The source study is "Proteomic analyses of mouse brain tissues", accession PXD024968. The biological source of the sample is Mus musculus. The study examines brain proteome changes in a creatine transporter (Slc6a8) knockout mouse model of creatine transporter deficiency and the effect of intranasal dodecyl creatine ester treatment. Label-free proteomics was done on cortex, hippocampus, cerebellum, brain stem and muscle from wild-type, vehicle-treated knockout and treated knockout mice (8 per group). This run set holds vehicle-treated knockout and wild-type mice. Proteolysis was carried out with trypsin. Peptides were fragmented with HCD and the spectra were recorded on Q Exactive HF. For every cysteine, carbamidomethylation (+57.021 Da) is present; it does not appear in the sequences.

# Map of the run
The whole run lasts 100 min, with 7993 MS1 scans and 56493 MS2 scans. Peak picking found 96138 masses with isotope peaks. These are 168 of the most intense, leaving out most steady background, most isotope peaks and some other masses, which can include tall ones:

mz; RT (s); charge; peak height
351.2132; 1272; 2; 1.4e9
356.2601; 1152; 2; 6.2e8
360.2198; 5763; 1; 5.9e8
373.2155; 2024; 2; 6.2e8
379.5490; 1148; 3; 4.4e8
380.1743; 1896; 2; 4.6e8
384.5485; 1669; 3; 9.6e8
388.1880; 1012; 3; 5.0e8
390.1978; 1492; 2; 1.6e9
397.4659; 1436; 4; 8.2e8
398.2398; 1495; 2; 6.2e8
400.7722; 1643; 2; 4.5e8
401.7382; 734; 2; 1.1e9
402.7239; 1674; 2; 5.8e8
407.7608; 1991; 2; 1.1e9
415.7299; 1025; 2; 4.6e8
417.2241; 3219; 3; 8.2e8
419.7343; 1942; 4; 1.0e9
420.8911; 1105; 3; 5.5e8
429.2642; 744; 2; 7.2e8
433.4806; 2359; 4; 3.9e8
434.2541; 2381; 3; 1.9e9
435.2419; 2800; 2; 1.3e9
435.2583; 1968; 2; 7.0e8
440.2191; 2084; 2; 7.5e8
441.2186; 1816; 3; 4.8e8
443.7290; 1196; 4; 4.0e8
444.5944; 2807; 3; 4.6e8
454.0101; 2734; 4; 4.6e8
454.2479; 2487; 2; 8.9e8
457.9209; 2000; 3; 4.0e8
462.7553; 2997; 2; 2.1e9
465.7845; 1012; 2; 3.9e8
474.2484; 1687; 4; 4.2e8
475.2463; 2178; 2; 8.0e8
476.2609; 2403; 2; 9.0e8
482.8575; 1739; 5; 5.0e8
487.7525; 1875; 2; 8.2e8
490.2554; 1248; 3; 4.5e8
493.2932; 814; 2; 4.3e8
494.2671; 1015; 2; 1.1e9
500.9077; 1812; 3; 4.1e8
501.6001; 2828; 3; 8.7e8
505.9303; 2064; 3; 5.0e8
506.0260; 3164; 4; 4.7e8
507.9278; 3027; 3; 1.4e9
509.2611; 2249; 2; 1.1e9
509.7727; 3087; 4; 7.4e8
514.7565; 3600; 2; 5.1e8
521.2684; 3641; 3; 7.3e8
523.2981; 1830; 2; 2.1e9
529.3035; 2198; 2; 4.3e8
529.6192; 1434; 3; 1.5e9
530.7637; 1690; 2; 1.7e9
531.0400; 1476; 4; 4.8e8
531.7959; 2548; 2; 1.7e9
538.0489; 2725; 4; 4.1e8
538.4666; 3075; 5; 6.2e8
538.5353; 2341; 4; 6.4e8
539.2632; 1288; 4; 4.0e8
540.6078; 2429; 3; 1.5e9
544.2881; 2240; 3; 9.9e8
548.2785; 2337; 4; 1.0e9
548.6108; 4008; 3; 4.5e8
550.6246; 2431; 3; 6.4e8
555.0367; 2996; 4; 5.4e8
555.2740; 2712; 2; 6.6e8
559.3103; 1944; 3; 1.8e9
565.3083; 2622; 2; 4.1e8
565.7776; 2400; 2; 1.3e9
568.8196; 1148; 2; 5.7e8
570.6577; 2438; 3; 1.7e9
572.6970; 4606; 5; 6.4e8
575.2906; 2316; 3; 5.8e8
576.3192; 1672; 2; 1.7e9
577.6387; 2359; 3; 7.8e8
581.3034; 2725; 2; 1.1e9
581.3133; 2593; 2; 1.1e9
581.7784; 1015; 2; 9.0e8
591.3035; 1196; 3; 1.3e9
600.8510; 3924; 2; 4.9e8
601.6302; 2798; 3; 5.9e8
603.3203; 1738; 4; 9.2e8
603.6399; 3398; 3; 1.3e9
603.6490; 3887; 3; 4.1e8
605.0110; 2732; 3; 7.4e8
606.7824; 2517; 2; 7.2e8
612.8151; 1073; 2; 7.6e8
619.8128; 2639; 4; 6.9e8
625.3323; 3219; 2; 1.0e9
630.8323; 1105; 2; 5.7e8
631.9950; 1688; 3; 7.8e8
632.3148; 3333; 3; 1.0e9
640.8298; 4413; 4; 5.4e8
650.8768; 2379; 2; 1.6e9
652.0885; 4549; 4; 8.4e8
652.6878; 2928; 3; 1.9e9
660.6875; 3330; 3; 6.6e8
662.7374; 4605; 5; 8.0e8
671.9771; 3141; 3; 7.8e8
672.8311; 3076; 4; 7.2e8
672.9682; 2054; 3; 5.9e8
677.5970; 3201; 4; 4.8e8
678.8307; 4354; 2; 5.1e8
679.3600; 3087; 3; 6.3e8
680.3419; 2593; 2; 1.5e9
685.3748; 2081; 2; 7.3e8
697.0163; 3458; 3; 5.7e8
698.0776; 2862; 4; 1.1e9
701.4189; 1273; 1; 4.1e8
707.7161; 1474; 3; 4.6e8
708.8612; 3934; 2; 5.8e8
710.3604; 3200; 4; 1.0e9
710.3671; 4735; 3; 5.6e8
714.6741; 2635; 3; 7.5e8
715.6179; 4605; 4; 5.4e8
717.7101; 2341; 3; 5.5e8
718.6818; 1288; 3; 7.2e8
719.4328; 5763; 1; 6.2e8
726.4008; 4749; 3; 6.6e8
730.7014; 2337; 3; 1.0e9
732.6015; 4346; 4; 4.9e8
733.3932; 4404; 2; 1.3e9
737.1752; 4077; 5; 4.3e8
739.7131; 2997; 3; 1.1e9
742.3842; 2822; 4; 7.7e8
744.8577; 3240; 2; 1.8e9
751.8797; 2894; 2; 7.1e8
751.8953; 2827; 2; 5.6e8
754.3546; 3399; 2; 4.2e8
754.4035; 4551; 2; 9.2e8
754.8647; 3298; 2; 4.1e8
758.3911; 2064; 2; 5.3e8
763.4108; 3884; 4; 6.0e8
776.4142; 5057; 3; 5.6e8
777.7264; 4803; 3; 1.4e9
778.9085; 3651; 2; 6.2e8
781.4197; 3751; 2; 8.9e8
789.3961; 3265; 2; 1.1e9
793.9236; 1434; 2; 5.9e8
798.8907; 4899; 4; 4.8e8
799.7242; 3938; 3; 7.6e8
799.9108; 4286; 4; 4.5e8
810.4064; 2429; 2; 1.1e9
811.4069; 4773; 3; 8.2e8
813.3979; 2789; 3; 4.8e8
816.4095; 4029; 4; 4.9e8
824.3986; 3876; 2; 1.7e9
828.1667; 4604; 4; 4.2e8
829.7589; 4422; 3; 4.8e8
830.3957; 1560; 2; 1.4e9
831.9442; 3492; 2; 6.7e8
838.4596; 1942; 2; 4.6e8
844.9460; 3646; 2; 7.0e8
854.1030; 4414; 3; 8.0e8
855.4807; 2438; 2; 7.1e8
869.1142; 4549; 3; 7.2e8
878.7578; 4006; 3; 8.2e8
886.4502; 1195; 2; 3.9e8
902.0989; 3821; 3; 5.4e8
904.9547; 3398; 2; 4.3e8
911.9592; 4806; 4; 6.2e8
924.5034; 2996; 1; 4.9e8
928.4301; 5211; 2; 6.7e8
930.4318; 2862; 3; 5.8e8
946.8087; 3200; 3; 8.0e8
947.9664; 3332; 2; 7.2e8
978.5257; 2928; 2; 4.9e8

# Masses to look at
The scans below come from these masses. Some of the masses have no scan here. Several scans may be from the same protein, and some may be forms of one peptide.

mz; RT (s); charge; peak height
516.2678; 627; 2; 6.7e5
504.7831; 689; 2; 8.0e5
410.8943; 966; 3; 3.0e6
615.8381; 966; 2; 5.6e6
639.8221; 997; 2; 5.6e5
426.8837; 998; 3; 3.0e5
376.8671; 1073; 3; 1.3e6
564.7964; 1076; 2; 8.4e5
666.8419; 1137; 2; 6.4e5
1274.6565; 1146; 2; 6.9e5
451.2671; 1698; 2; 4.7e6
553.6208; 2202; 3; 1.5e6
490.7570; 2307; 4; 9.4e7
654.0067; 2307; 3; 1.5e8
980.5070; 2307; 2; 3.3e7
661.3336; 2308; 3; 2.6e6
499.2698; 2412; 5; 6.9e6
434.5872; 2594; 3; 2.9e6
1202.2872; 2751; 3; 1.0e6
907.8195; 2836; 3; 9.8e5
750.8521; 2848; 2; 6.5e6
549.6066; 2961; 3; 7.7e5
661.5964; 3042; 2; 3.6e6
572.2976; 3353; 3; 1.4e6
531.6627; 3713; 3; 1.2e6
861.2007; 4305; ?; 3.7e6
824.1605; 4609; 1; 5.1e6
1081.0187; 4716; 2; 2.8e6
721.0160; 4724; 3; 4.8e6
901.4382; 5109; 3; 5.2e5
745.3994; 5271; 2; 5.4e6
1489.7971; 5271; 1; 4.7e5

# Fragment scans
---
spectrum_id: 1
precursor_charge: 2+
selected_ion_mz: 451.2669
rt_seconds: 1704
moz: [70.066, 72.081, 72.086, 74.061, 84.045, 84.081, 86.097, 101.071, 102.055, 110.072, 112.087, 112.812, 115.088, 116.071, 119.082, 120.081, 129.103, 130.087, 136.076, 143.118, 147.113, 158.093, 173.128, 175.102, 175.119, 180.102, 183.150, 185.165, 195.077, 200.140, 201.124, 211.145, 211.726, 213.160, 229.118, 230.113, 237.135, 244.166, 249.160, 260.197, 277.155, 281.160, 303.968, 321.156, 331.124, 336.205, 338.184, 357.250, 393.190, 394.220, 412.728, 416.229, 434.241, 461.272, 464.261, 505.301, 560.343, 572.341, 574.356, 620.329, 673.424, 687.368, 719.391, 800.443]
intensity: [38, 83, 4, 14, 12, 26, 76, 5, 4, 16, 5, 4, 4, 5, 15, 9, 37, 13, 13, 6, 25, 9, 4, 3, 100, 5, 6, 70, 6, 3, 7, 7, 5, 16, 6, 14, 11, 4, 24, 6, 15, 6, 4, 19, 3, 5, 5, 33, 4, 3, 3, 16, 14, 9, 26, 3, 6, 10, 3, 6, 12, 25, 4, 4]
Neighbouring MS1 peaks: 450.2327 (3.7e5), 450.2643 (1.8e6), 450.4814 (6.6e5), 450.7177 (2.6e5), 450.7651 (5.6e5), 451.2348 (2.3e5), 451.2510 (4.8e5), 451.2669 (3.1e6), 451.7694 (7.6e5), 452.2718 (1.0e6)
Fragment annotation: none
Best hit: no confident match

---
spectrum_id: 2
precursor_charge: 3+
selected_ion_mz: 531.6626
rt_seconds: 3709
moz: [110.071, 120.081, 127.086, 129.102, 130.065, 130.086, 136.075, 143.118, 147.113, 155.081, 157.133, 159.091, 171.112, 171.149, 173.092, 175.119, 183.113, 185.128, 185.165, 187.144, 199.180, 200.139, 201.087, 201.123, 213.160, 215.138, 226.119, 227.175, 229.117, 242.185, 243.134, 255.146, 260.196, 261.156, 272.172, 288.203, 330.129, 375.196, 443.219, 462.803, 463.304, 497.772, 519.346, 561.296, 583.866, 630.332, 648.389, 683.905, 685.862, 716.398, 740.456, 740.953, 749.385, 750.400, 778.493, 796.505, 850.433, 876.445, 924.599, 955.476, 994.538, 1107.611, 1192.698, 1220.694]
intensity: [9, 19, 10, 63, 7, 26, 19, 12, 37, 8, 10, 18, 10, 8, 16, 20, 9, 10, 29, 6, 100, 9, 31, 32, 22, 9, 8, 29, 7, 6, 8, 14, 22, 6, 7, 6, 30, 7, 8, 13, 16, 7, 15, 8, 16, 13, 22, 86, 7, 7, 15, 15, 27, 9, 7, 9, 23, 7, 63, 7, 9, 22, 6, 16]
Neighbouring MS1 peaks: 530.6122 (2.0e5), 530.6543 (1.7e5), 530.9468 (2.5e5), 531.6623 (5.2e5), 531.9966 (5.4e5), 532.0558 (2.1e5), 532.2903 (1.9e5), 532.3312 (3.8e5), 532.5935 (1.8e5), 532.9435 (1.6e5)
Fragment annotation: 129.102: y1-H2O; 130.086: y1-NH3; 143.118: int(GI-CO); 147.113: y1; 157.133: int(LA-CO); 171.112: int(GI); 173.092: int(AE-CO); 185.128: int(LA); 187.144: y3++; 199.180: a2; 201.087: int(AE); 215.138: int(EL-CO); 227.175: b2; 242.185: y2-H2O; 243.134: int(EL); 260.196: y2; 330.129: int(AEE); 462.803: y8++; 519.346: y9++; 583.866: y10++; 648.389: y11++; 683.905: y12++; 924.599: y8; 1192.698: a11; 1220.694: b11
Best hit: LLAEELPLRQGILK, 0.99

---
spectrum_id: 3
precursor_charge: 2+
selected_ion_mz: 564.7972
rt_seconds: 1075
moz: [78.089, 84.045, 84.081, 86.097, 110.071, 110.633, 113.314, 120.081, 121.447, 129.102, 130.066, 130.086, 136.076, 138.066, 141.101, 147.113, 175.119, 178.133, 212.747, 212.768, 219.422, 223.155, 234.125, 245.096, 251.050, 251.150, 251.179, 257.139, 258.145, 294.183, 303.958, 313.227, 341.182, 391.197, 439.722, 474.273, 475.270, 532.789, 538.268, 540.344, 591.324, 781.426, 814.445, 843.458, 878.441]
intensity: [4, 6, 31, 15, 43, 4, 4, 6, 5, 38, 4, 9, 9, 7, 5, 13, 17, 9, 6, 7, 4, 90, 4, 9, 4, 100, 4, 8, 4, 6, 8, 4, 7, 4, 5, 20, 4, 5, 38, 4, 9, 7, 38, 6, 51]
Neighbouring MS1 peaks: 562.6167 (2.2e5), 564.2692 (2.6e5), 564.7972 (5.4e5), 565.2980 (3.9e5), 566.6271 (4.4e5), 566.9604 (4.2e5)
Fragment annotation: 84.081: imm K-NH3; 86.097: imm L/I; 110.071: imm H; 120.081: imm F; 129.102: y1-H2O; 130.086: y1-NH3; 147.113: y1; 223.155: a2; 245.096: int(PM[Oxidation]); 251.150: b2; 294.183: y2; 341.182: int(PKD); 391.197: y6++; 439.722: y7++; 474.273: y4-CH4SO; 538.268: y4; 591.324: b5; 814.445: y7-CH4SO; 878.441: y7
Best hit: HLPKDPM[Oxidation]FK, 0.99

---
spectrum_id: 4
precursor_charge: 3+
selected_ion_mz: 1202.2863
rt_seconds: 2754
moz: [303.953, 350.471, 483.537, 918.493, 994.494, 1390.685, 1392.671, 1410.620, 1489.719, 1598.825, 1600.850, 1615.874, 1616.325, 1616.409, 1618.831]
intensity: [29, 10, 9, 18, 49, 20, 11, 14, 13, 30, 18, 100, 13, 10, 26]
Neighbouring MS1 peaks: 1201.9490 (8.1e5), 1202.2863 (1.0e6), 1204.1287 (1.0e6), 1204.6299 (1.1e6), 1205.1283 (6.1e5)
Fragment annotation: none
Best hit: unidentified

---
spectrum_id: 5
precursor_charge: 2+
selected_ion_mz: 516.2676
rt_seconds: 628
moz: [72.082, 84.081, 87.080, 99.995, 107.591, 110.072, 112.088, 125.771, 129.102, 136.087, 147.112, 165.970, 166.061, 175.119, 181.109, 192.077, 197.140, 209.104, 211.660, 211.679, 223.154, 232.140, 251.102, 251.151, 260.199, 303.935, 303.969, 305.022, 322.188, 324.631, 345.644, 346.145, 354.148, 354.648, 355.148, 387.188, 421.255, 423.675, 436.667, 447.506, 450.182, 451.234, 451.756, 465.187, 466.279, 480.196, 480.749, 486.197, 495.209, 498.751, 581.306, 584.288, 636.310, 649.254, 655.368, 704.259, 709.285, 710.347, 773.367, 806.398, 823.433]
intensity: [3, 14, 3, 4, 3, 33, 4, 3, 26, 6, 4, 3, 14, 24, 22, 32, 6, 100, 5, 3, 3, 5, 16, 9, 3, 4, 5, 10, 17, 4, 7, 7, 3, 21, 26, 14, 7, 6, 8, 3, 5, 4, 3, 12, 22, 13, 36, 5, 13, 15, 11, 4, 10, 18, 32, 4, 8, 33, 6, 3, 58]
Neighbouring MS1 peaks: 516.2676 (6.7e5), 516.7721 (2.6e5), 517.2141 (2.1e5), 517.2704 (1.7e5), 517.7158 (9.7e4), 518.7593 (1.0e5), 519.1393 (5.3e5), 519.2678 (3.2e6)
Fragment annotation: 84.081: imm K-NH3; 110.072: imm H; 112.088: imm R-NH3; 175.119: y1; 181.109: a2; 209.104: b2; 223.154: int(HL-CO); 251.151: int(HL); 322.188: b3; 451.234: b4; 466.279: y3; 480.749: y7++; 581.306: y4; 710.347: y5; 806.398: y6-NH3; 823.433: y6
Best hit: AHLEDKYR, 0.99

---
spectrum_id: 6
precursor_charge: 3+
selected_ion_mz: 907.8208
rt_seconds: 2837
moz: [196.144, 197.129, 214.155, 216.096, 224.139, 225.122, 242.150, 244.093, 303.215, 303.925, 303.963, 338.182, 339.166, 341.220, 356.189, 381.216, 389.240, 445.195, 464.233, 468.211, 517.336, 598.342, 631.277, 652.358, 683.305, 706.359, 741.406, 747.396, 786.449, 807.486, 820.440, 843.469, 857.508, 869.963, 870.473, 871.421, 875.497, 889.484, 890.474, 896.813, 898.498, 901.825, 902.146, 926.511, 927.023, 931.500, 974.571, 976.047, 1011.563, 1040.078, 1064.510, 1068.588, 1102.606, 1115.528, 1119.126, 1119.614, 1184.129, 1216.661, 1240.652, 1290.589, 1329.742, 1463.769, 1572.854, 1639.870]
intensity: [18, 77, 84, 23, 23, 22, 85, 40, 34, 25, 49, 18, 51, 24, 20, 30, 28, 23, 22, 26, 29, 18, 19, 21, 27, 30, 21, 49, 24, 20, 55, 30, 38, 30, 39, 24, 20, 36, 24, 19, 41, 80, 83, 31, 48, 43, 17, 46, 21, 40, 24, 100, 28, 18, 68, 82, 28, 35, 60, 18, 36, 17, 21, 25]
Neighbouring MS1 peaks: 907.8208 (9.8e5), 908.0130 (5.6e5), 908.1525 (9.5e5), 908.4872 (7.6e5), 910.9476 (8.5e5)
Fragment annotation: 214.155: a2; 216.096: int(TGG); 224.139: b2-H2O; 225.122: b2-NH3; 242.150: b2; 244.093: int(NE); 338.182: b3-H2O; 339.166: b3-NH3; 341.220: int(GAVL); 356.189: b3; 389.240: y3; 468.211: b4-NH3; 517.336: y4; 683.305: b7-NH3; 741.406: y12++; 820.440: y14++; 843.469: b17-H2O++; 869.963: y15++; 901.825: p-H2O+++; 902.146: p-NH3+++; 926.511: y16++; 976.047: y17++; 1011.563: y18++; 1040.078: y19++; 1068.588: y20++; 1119.126: y21++; 1240.652: b13; 1463.769: y12-H2O; 1639.870: y14
Best hit: QLNETGGAVLVSAPIRPEEQDKLEK, 0.99

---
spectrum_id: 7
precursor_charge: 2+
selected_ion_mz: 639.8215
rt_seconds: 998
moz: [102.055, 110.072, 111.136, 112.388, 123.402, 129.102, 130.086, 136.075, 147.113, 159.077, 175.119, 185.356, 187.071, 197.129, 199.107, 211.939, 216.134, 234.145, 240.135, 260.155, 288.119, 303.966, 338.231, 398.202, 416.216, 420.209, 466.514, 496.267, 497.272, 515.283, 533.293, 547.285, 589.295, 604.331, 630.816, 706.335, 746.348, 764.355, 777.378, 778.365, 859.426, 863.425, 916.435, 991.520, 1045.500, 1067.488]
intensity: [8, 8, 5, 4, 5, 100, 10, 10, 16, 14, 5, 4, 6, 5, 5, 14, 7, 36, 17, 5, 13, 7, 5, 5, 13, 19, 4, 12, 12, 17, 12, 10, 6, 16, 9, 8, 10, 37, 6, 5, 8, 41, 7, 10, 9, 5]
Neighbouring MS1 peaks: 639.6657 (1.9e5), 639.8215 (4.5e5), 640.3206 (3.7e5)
Fragment annotation: 102.055: imm E; 129.102: y1-H2O; 130.086: y1-NH3; 147.113: y1; 159.077: b2; 187.071: int(GE); 216.134: y2-H2O; 234.145: y2; 288.119: b3; 398.202: b4-H2O; 416.216: b4; 420.209: y4; 496.267: y9++; 497.272: b5-H2O; 515.283: b5; 533.293: y5; 589.295: y11++; 604.331: y6; 630.816: p-H2O++; 746.348: b7; 764.355: y7; 859.426: b8; 863.425: y8; 991.520: y9; 1045.500: b10
Best hit: TGEKVCALGESK, 0.99

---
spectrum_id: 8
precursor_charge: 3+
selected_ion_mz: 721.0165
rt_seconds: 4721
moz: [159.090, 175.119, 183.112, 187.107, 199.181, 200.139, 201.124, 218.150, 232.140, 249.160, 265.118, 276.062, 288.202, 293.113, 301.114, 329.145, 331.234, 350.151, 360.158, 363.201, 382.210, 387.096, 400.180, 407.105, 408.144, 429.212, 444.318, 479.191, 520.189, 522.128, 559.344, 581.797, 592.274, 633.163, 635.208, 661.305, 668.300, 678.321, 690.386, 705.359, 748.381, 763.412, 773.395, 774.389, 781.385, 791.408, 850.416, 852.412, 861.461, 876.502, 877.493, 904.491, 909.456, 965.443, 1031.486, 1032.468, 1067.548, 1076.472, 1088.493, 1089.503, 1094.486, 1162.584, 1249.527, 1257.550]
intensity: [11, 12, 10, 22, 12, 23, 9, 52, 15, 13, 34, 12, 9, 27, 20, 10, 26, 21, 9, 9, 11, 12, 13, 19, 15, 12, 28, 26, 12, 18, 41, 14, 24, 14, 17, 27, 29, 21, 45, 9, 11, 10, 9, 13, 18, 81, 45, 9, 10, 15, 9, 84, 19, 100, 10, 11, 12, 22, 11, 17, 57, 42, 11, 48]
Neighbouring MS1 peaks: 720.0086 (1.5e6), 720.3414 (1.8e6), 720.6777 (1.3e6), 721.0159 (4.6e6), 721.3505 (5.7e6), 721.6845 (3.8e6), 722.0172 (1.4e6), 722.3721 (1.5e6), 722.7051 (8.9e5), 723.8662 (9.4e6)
Fragment annotation: 159.090: imm W; 183.112: b2-NH3; 200.139: b2; 201.124: y2-NH3; 218.150: y2; 265.118: int(YE-CO); 293.113: int(YE); 331.234: y3; 350.151: int(YW); 360.158: int(MDL); 363.201: b3; 407.105: int(DCM); 429.212: int(WEL); 444.318: y4; 479.191: int(YWE); 520.189: int(CMDL); 559.344: y5; 592.274: int(YWEL); 678.321: b5; 690.386: y6; 763.412: a6; 773.395: b6-H2O; 774.389: b6-NH3; 791.408: b6; 850.416: y7; 876.502: a7; 904.491: b7; 965.443: y8; 1067.548: b8; 1076.472: y9-H2O; 1094.486: y9; 1257.550: y10
Best hit: AKYWELIYEDCMDLIAK, 0.99

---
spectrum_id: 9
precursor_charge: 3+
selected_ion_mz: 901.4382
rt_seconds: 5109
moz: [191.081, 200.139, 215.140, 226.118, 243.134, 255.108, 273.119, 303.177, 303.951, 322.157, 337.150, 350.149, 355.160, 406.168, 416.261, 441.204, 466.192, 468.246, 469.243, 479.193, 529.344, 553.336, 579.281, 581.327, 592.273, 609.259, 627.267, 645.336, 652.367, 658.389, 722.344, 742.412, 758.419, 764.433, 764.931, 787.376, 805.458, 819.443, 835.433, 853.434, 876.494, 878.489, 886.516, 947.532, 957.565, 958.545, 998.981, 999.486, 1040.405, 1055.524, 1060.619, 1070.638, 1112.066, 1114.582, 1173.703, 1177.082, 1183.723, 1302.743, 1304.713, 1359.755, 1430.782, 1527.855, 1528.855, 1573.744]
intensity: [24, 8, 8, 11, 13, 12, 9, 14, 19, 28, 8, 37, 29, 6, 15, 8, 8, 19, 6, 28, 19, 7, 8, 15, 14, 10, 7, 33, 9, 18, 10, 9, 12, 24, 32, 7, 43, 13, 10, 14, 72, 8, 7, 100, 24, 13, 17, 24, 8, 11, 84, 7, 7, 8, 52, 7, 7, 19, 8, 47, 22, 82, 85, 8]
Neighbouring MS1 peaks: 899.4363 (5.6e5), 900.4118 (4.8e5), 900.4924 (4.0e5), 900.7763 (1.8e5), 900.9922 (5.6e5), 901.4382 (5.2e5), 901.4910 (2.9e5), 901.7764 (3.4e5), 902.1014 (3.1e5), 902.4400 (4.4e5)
Fragment annotation: 200.139: y2-H2O; 322.157: a2; 350.149: b2; 479.193: b3; 592.273: b4; 645.336: y6; 758.419: y7; 886.516: y8; 957.565: y9; 998.981: y17++; 999.486: y17++ 13C; 1055.524: y18++; 1070.638: y10; 1112.066: y19++; 1183.723: y11
Best hit: YWELIYEDCMDLIAKLPCVAAK at M+1, 0.90

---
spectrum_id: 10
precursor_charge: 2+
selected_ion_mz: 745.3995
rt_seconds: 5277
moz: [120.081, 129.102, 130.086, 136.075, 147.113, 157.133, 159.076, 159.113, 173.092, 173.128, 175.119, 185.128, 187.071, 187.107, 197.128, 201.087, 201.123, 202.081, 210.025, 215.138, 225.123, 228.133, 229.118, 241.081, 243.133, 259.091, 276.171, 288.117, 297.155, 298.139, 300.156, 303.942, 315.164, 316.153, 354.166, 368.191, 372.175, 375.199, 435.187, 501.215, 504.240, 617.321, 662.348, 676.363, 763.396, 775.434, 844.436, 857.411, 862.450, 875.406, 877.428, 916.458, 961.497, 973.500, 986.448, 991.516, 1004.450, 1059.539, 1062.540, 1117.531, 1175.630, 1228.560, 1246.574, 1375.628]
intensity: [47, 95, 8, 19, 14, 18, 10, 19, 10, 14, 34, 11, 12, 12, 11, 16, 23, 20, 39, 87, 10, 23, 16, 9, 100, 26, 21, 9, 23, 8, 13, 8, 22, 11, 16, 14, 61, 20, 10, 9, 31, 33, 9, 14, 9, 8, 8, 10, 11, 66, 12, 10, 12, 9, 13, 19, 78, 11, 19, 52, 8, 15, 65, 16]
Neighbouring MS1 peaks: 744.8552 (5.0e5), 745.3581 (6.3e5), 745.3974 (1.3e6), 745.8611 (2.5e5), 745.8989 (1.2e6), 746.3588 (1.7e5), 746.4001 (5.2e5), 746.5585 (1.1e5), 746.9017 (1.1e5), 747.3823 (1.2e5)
Fragment annotation: 175.119: y1; 368.191: b4-H2O; 763.396: y6; 973.500: y8-H2O; 991.516: y8
Best hit: VAQSLEVKGSRCR, 0.90
Probable second peptide in the scan: IEELEEEIEAER, charge 2, m/z 744.86; its peaks: 243.133: b2; 372.175: b3; 375.199: y3; 504.240: y4; 617.321: y5; 875.406: y7; 1004.450: y8; 1117.531: y9; 1246.574: y10; 1375.628: y11

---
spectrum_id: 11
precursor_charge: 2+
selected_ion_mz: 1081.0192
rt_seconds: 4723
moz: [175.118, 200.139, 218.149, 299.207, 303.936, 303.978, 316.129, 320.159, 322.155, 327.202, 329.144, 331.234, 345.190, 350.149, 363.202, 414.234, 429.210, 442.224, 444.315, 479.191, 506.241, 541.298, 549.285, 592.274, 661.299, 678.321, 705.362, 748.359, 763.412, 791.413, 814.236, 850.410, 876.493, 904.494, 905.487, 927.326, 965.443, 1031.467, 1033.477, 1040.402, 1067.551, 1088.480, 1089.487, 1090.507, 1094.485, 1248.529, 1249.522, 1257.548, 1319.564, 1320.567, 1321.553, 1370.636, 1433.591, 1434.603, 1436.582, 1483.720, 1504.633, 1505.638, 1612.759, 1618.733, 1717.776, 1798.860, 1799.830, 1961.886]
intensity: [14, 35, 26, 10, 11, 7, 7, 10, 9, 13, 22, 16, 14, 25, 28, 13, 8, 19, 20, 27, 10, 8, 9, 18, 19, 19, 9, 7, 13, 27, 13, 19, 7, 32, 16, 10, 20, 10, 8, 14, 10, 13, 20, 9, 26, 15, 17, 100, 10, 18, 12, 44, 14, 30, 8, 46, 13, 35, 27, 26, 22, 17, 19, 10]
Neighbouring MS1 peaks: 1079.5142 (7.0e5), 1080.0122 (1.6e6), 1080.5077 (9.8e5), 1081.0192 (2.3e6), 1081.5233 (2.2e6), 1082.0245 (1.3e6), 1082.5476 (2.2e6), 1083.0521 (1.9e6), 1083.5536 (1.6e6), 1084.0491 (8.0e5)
Same neutral mass as scan 8, at another charge and at about the same time. The peaks in common include that scan's b8, y2, y3, y4, y7, y8, y9 and y10.
Fragment annotation: 200.139: b2; 218.149: y2; 316.129: int(WE); 322.155: int(YW-CO); 331.234: y3; 345.190: b3-H2O; 350.149: int(YW); 363.202: b3; 429.210: int(WEL); 444.315: y4; 479.191: int(YWE); 549.285: b4; 592.274: int(YWEL); 661.299: b5-NH3; 678.321: b5; 763.412: a6; 791.413: b6; 850.410: y7; 876.493: a7; 904.494: b7; 965.443: y8; 1067.551: b8; 1094.485: y9; 1257.548: y10; 1370.636: y11; 1483.720: y12; 1612.759: y13; 1798.860: y14; 1961.886: y15
Best hit: AKYWELIYEDCMDLIAK, 0.99
Probable second peptide in the scan: DVGGIVLANACGPCIGQWDR, charge 2, m/z 1079.51; its peaks: 175.118: y1; 329.144: b4; 541.298: b6; 1031.467: y8; 1248.529: y10; 1319.564: y11; 1504.633: y13

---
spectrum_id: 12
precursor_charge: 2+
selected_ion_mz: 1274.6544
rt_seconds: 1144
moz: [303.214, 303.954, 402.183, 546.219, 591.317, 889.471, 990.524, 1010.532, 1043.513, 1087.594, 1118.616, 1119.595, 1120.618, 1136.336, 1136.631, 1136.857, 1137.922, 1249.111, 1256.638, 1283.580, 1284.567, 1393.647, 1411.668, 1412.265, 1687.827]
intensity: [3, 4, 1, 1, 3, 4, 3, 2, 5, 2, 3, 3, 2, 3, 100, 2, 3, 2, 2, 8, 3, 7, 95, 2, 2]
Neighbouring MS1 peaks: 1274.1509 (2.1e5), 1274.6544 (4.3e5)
Fragment annotation: none
Best hit: unknown

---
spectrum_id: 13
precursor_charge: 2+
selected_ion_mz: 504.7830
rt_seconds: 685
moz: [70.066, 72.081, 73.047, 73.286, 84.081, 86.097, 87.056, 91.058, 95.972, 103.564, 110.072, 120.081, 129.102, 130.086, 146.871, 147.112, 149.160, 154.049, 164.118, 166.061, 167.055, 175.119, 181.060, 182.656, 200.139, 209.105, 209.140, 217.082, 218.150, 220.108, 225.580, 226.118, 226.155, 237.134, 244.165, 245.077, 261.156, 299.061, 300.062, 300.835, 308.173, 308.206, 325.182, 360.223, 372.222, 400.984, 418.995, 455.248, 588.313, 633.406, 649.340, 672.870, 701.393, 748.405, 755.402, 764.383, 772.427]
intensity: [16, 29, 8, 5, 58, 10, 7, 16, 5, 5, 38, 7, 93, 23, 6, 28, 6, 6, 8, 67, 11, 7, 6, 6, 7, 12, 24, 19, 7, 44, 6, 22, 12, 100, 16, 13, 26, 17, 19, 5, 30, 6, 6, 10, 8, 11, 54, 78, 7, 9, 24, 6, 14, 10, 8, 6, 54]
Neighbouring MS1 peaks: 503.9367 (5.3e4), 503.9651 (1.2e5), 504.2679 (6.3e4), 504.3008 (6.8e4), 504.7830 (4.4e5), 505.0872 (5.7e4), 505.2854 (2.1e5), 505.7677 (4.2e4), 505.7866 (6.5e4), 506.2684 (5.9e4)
Fragment annotation: 72.081: imm V; 84.081: imm K-NH3; 86.097: imm L/I; 87.056: imm N; 110.072: imm H; 129.102: y1-H2O; 130.086: y1-NH3; 147.112: y1; 209.105: int(HA); 209.140: a2; 237.134: b2; 261.156: y2; 308.173: b3; 360.223: y3; 455.248: y8++; 588.313: y5; 649.340: b6; 701.393: y6; 748.405: b7; 755.402: y7-NH3; 772.427: y7
Best hit: VHALNNVNK, 0.99

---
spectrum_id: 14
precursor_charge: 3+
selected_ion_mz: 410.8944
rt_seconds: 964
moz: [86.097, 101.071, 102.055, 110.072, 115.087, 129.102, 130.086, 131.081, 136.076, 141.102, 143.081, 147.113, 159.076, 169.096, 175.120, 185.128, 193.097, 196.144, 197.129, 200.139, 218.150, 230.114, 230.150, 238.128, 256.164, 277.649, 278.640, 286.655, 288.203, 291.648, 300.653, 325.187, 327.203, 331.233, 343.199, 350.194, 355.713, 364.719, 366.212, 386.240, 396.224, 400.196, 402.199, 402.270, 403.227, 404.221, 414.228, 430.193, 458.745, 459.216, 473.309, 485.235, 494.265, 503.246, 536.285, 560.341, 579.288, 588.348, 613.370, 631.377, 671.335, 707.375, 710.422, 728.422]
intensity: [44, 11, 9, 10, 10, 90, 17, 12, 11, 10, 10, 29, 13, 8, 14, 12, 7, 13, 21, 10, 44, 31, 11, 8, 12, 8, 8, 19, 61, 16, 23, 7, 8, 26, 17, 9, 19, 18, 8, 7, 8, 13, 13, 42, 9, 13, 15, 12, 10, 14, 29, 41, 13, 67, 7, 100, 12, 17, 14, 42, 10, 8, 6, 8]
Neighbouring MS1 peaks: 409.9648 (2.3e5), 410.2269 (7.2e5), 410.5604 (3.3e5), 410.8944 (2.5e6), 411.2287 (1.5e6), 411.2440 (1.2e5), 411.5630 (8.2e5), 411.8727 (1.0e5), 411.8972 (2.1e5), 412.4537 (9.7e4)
Fragment annotation: 86.097: imm L/I; 115.087: int(AA-CO); 129.102: y1-H2O; 130.086: y1-NH3; 131.081: int(AS-CO); 141.102: int(PA-CO); 143.081: int(AA); 147.113: y1; 159.076: int(AS); 169.096: int(PA); 185.128: int(AL); 200.139: y2-H2O; 218.150: y2; 230.114: int(ASA); 230.150: b2; 256.164: int(AAL); 291.648: b6-H2O++; 300.653: b6++; 327.203: int(AALA); 331.233: y3; 343.199: int(SAAL); 355.713: y8-H2O++; 364.719: y8++; 402.199: b4; 402.270: y4; 473.309: y5; 485.235: b5-H2O; 503.246: b5; 560.341: y6; 613.370: y7-H2O; 631.377: y7; 671.335: b7; 710.422: y8-H2O; 728.422: y8
Best hit: TKGDTPASAALAK, 0.99

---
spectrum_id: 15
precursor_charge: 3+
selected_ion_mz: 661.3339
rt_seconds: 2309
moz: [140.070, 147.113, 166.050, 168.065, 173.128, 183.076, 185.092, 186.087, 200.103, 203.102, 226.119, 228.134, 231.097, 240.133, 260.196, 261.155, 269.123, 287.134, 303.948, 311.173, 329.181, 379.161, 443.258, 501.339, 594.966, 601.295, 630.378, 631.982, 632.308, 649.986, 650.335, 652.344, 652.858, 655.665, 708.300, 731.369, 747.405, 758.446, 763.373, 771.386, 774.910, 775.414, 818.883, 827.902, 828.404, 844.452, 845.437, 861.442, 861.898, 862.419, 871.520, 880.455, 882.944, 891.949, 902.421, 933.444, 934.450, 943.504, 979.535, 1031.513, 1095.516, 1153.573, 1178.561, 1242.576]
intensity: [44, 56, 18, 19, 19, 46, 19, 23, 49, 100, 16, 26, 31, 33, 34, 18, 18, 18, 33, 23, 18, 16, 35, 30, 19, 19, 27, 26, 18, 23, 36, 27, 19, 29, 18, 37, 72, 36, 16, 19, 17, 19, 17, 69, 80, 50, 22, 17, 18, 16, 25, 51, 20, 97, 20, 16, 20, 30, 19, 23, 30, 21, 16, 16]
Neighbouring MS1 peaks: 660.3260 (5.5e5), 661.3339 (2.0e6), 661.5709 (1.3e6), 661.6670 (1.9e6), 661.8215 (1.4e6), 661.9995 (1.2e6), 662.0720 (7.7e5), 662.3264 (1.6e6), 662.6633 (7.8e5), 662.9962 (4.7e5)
Fragment annotation: 147.113: y1; 183.076: b2-NH3; 200.103: b2; 260.196: y2; 311.173: b3-NH3; 501.339: y4; 594.966: y14+++; 630.378: y5; 655.665: p-NH3+++; 758.446: y6; 818.883: y13-H2O++; 827.902: y13++; 828.404: y13++ 13C; 861.898: b14++; 871.520: y7; 882.944: y14-H2O++; 891.949: y14++; 1153.573: y9
Best hit: AQKDEEKMEIQEIQLK, carrying a sodium ion in place of a proton (+21.982 Da) at an undetermined site, 0.90

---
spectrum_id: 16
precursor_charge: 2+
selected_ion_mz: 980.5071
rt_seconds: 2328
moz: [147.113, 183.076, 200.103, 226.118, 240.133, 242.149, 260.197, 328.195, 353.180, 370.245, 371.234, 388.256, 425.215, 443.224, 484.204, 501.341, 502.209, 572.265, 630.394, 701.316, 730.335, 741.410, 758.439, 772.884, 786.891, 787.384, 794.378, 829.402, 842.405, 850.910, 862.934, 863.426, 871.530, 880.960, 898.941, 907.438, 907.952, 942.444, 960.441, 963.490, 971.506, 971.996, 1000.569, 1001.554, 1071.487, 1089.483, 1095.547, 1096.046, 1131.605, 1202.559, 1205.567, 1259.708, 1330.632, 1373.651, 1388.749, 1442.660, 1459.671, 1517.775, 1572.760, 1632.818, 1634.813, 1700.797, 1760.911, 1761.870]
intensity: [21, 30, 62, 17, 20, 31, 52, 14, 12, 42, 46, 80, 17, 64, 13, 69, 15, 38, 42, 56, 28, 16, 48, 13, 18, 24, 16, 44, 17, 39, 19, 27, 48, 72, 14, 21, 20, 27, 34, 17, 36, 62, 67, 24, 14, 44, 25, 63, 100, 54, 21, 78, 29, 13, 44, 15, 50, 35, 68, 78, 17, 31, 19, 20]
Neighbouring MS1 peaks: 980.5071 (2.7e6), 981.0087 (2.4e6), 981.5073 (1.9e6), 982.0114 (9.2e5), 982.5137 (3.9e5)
Relative to scan 15, this peptide measures about 21.98 Da lighter. The peaks in common include that scan's b2, y1, y2, y4, y6 and y7. Moved by the same mass, divided by the ion's charge: scan 15's b14++ to 850.910, y9 to 1131.605, y14++ to 880.960.
Fragment annotation: 147.113: y1; 183.076: b2-NH3; 200.103: b2; 242.149: int(IQ); 260.197: y2; 328.195: b3; 370.245: y3-H2O; 371.234: y3-NH3; 388.256: y3; 425.215: b4-H2O; 443.224: b4; 501.341: y4; 572.265: b5; 701.316: b6; 730.335: b12++; 741.410: y6-NH3; 758.439: y6; 786.891: b13++; 829.402: b7; 842.405: b14-NH3++; 850.910: b14++; 871.530: y7; 880.960: y14++; 898.941: b15-NH3++; 907.438: b15++; 942.444: b8-H2O; 960.441: b8; 971.506: p-H2O++; 971.996: p-NH3++; 1000.569: y8; 1071.487: b9-H2O; 1089.483: b9; 1131.605: y9; 1202.559: b10; 1259.708: y10; 1330.632: b11; 1388.749: y11; 1442.660: b12-NH3; 1459.671: b12; 1517.775: y12; 1572.760: b13; 1632.818: y13; 1700.797: b14; 1760.911: y14
Best hit: AQKDEEKMEIQEIQLK, 0.99

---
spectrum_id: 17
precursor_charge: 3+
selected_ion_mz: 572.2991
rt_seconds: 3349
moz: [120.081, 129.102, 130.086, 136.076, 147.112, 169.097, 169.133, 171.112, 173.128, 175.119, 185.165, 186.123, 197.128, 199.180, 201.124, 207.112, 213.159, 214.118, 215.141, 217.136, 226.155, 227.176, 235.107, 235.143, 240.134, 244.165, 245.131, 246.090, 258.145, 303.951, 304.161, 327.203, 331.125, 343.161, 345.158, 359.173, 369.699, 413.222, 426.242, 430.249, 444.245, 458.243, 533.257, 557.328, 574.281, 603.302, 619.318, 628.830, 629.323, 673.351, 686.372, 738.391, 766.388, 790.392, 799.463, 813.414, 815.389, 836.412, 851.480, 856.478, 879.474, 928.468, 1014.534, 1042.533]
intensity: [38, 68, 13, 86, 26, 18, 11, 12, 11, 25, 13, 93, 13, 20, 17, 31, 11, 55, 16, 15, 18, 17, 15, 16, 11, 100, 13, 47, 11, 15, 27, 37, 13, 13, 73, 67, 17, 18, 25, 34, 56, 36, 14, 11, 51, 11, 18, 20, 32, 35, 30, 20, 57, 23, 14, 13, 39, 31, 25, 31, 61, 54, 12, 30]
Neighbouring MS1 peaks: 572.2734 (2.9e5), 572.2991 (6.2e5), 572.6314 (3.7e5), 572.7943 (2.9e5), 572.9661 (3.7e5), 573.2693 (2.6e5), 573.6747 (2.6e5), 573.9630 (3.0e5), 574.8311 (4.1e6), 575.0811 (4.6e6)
Fragment annotation: 120.081: imm F; 129.102: y1-H2O; 130.086: y1-NH3; 136.076: imm Y; 147.112: y1; 207.112: a2; 226.155: y2-H2O; 235.107: b2; 244.165: y2; 331.125: int(SQD); 574.281: y5; 619.318: b5; 673.351: y6; 738.391: a6; 766.388: b6; 813.414: y13-H2O++; 836.412: y7; 851.480: a7; 879.474: b7; 1014.534: a8; 1042.533: b8
Best hit: AYLRDFIYVSQDPK, 0.99

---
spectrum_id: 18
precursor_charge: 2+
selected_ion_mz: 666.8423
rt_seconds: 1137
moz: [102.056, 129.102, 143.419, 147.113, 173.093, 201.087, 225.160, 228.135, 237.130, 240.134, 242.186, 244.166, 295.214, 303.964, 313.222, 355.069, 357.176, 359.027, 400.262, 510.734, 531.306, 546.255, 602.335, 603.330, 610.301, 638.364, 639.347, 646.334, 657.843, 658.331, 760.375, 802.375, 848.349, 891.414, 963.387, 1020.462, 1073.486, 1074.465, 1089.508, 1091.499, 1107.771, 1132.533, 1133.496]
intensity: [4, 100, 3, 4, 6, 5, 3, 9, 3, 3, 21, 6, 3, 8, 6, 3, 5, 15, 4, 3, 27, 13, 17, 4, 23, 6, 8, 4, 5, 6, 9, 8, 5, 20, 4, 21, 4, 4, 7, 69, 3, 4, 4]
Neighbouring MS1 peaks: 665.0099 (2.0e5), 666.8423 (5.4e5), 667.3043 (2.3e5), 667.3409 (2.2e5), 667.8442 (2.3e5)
Fragment annotation: 102.056: imm E; 129.102: y1-H2O; 147.113: y1; 173.093: int(AE-CO); 201.087: int(AE); 225.160: b2-NH3; 242.186: b2; 244.166: y2; 295.214: b3-H2O; 313.222: b3; 400.262: y3; 510.734: y8++; 531.306: y4; 546.255: y9++; 610.301: y10++; 646.334: y5; 657.843: p-H2O++; 658.331: p-NH3++; 760.375: y6; 802.375: b7; 891.414: y7; 1020.462: y8; 1073.486: y9-H2O; 1074.465: y9-NH3; 1089.508: b9; 1091.499: y9
Best hit: LKAEMNDMRPK, 0.99

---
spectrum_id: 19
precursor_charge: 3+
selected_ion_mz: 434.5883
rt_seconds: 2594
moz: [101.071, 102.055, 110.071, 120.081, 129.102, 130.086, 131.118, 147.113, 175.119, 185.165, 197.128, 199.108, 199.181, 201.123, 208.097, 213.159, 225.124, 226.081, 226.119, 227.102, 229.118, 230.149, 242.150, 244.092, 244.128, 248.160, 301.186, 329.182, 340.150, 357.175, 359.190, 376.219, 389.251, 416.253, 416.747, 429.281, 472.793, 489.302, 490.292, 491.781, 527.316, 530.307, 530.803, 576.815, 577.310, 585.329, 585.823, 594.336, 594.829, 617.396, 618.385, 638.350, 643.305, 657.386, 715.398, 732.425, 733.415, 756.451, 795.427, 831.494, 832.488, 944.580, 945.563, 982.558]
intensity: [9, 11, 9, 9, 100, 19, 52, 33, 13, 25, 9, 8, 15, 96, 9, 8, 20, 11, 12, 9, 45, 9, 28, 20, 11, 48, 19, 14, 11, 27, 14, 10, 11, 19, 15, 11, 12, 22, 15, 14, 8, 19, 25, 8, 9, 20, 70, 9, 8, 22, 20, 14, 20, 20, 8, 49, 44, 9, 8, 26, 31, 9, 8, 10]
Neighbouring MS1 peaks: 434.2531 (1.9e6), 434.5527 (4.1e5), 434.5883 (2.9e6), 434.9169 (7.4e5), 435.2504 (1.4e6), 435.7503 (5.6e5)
Fragment annotation: 101.071: imm Q; 129.102: y1-H2O; 130.086: y1-NH3; 147.113: y1; 225.124: b2-NH3; 230.149: y2-H2O; 242.150: b2; 248.160: y2; 329.182: a3; 340.150: b3-NH3; 357.175: b3; 359.190: y3-NH3; 376.219: y3; 416.253: y7++; 472.793: y8++; 489.302: y4; 530.307: y9++; 530.803: y9++ 13C; 585.329: y10-H2O++; 585.823: y10-NH3++; 594.336: y10++; 617.396: y5; 715.398: y6-NH3; 732.425: y6; 795.427: b7-NH3; 831.494: y7; 944.580: y8
Best hit: LQDLVDKLQTK at M+1, 0.90

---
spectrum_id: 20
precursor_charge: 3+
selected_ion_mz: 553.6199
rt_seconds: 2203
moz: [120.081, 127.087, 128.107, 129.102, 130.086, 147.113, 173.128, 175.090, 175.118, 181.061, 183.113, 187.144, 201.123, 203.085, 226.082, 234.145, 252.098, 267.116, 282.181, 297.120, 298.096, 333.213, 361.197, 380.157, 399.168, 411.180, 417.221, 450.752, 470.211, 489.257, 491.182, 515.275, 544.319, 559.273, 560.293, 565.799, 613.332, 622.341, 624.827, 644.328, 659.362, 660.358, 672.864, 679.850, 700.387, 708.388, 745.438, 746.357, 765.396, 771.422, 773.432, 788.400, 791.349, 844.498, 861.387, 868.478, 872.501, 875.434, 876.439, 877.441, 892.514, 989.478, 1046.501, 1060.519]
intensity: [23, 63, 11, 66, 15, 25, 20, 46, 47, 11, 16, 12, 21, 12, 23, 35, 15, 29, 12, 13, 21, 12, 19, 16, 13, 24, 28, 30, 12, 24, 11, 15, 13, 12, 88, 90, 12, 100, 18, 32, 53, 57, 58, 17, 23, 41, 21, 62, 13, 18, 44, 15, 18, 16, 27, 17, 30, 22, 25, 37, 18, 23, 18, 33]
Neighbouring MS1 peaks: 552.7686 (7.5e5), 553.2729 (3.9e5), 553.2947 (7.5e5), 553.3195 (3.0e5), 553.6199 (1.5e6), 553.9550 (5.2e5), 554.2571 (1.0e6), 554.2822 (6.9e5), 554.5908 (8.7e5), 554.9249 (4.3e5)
Fragment annotation: 175.118: y1; 226.082: b2-H2O; 297.120: b3-H2O; 417.221: y3; 450.752: y7++; 515.275: y8++; 565.799: y9++; 613.332: y10-H2O++; 622.341: y10++; 672.864: y11++; 708.388: y12++; 765.396: y13++
Best hit: ENATLTELRVDNQR, 0.99
Probable second peptide in the scan: VTVAGLAGKDPVQCSR, charge 3, m/z 553.29; its peaks: 201.123: b2; 746.357: y6; 861.387: y7; 989.478: y8; 1046.501: y9

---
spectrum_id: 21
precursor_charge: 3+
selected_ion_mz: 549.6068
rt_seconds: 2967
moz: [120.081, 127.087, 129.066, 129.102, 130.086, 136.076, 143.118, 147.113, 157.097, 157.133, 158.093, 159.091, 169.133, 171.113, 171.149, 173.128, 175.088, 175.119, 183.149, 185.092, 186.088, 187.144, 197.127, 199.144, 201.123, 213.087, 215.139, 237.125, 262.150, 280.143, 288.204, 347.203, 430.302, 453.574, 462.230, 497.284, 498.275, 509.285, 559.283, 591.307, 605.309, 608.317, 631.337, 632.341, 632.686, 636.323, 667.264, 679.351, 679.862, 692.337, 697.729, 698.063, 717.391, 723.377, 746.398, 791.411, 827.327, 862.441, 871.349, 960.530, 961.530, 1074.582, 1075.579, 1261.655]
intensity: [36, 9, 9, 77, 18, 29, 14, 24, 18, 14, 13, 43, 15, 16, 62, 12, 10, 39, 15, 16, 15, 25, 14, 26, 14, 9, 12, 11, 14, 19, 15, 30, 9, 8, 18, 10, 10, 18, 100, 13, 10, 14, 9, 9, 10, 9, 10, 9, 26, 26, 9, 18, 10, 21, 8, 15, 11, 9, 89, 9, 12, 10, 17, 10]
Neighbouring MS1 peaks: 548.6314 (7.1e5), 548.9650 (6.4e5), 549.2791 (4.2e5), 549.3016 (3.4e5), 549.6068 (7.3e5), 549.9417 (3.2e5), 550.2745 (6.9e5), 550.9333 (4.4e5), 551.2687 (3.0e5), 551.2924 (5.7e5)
Fragment annotation: 158.093: y1-NH3; 171.113: a2; 175.119: y1; 692.337: y5; 791.411: y6; 862.441: y7
Best hit: TPDELQTAVEEMKR, 0.90

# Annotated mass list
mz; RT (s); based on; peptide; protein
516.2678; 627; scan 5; AHLEDKYR; Dmd
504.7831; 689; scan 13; VHALNNVNK; Dmd
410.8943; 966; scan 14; TKGDTPASAALAK; a variant or close relative of Immt
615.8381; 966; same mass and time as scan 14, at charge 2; TKGDTPASAALAK; a variant or close relative of Immt
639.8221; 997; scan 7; TGEKVCALGESK; Wdr1
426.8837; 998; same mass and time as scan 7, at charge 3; TGEKVCALGESK; Wdr1
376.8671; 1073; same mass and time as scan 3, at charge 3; HLPKDPM[Oxidation]FK; Cs
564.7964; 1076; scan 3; HLPKDPM[Oxidation]FK; Cs
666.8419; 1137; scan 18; LKAEMNDMRPK; Dmd
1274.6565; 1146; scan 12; no label; -
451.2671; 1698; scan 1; no label; -
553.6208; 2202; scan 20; ENATLTELRVDNQR; Tmod4
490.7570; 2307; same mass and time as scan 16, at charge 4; AQKDEEKMEIQEIQLK; Tpm1
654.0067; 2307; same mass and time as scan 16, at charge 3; AQKDEEKMEIQEIQLK; Tpm1
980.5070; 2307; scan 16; AQKDEEKMEIQEIQLK; Tpm1
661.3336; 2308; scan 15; AQKDEEKMEIQEIQLK with a sodium ion in place of a proton (+21.982 Da) (unlocalised); Tpm1
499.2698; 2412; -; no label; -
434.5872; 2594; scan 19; LQDLVDKLQTK at M+1; Myh4
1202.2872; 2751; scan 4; no label; -
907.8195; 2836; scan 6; QLNETGGAVLVSAPIRPEEQDKLEK; Dmd
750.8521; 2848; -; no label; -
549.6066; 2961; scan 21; TPDELQTAVEEMKR; Dmd
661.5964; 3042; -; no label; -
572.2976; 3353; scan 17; AYLRDFIYVSQDPK; Hadhb
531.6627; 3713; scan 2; LLAEELPLRQGILK; Dmd
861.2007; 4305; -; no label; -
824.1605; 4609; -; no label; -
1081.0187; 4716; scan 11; AKYWELIYEDCMDLIAK; Cs
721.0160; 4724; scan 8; AKYWELIYEDCMDLIAK; Cs
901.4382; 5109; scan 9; YWELIYEDCMDLIAKLPCVAAK at M+1; Cs
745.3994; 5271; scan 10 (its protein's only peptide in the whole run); VAQSLEVKGSRCR; Sgo1 (rests on one peptide)
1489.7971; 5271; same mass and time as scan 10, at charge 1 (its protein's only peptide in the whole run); VAQSLEVKGSRCR; Sgo1 (rests on one peptide)

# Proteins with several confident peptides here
- Scans 2, 5, 6, 13, 18 and 21: 6 peptides of Dystrophin (Dmd, P11531). These scans cover residues 71-79, 1191-1204, 1722-1732, 2255-2293 and 3202-3209 of its 3678 residues.
- Scans 3, 8, 9 and 11: 3 peptides of Citrate synthase, mitochondrial (Cs, Q9CZU6). These scans cover residues 192-215 and 367-375 of its 464 residues.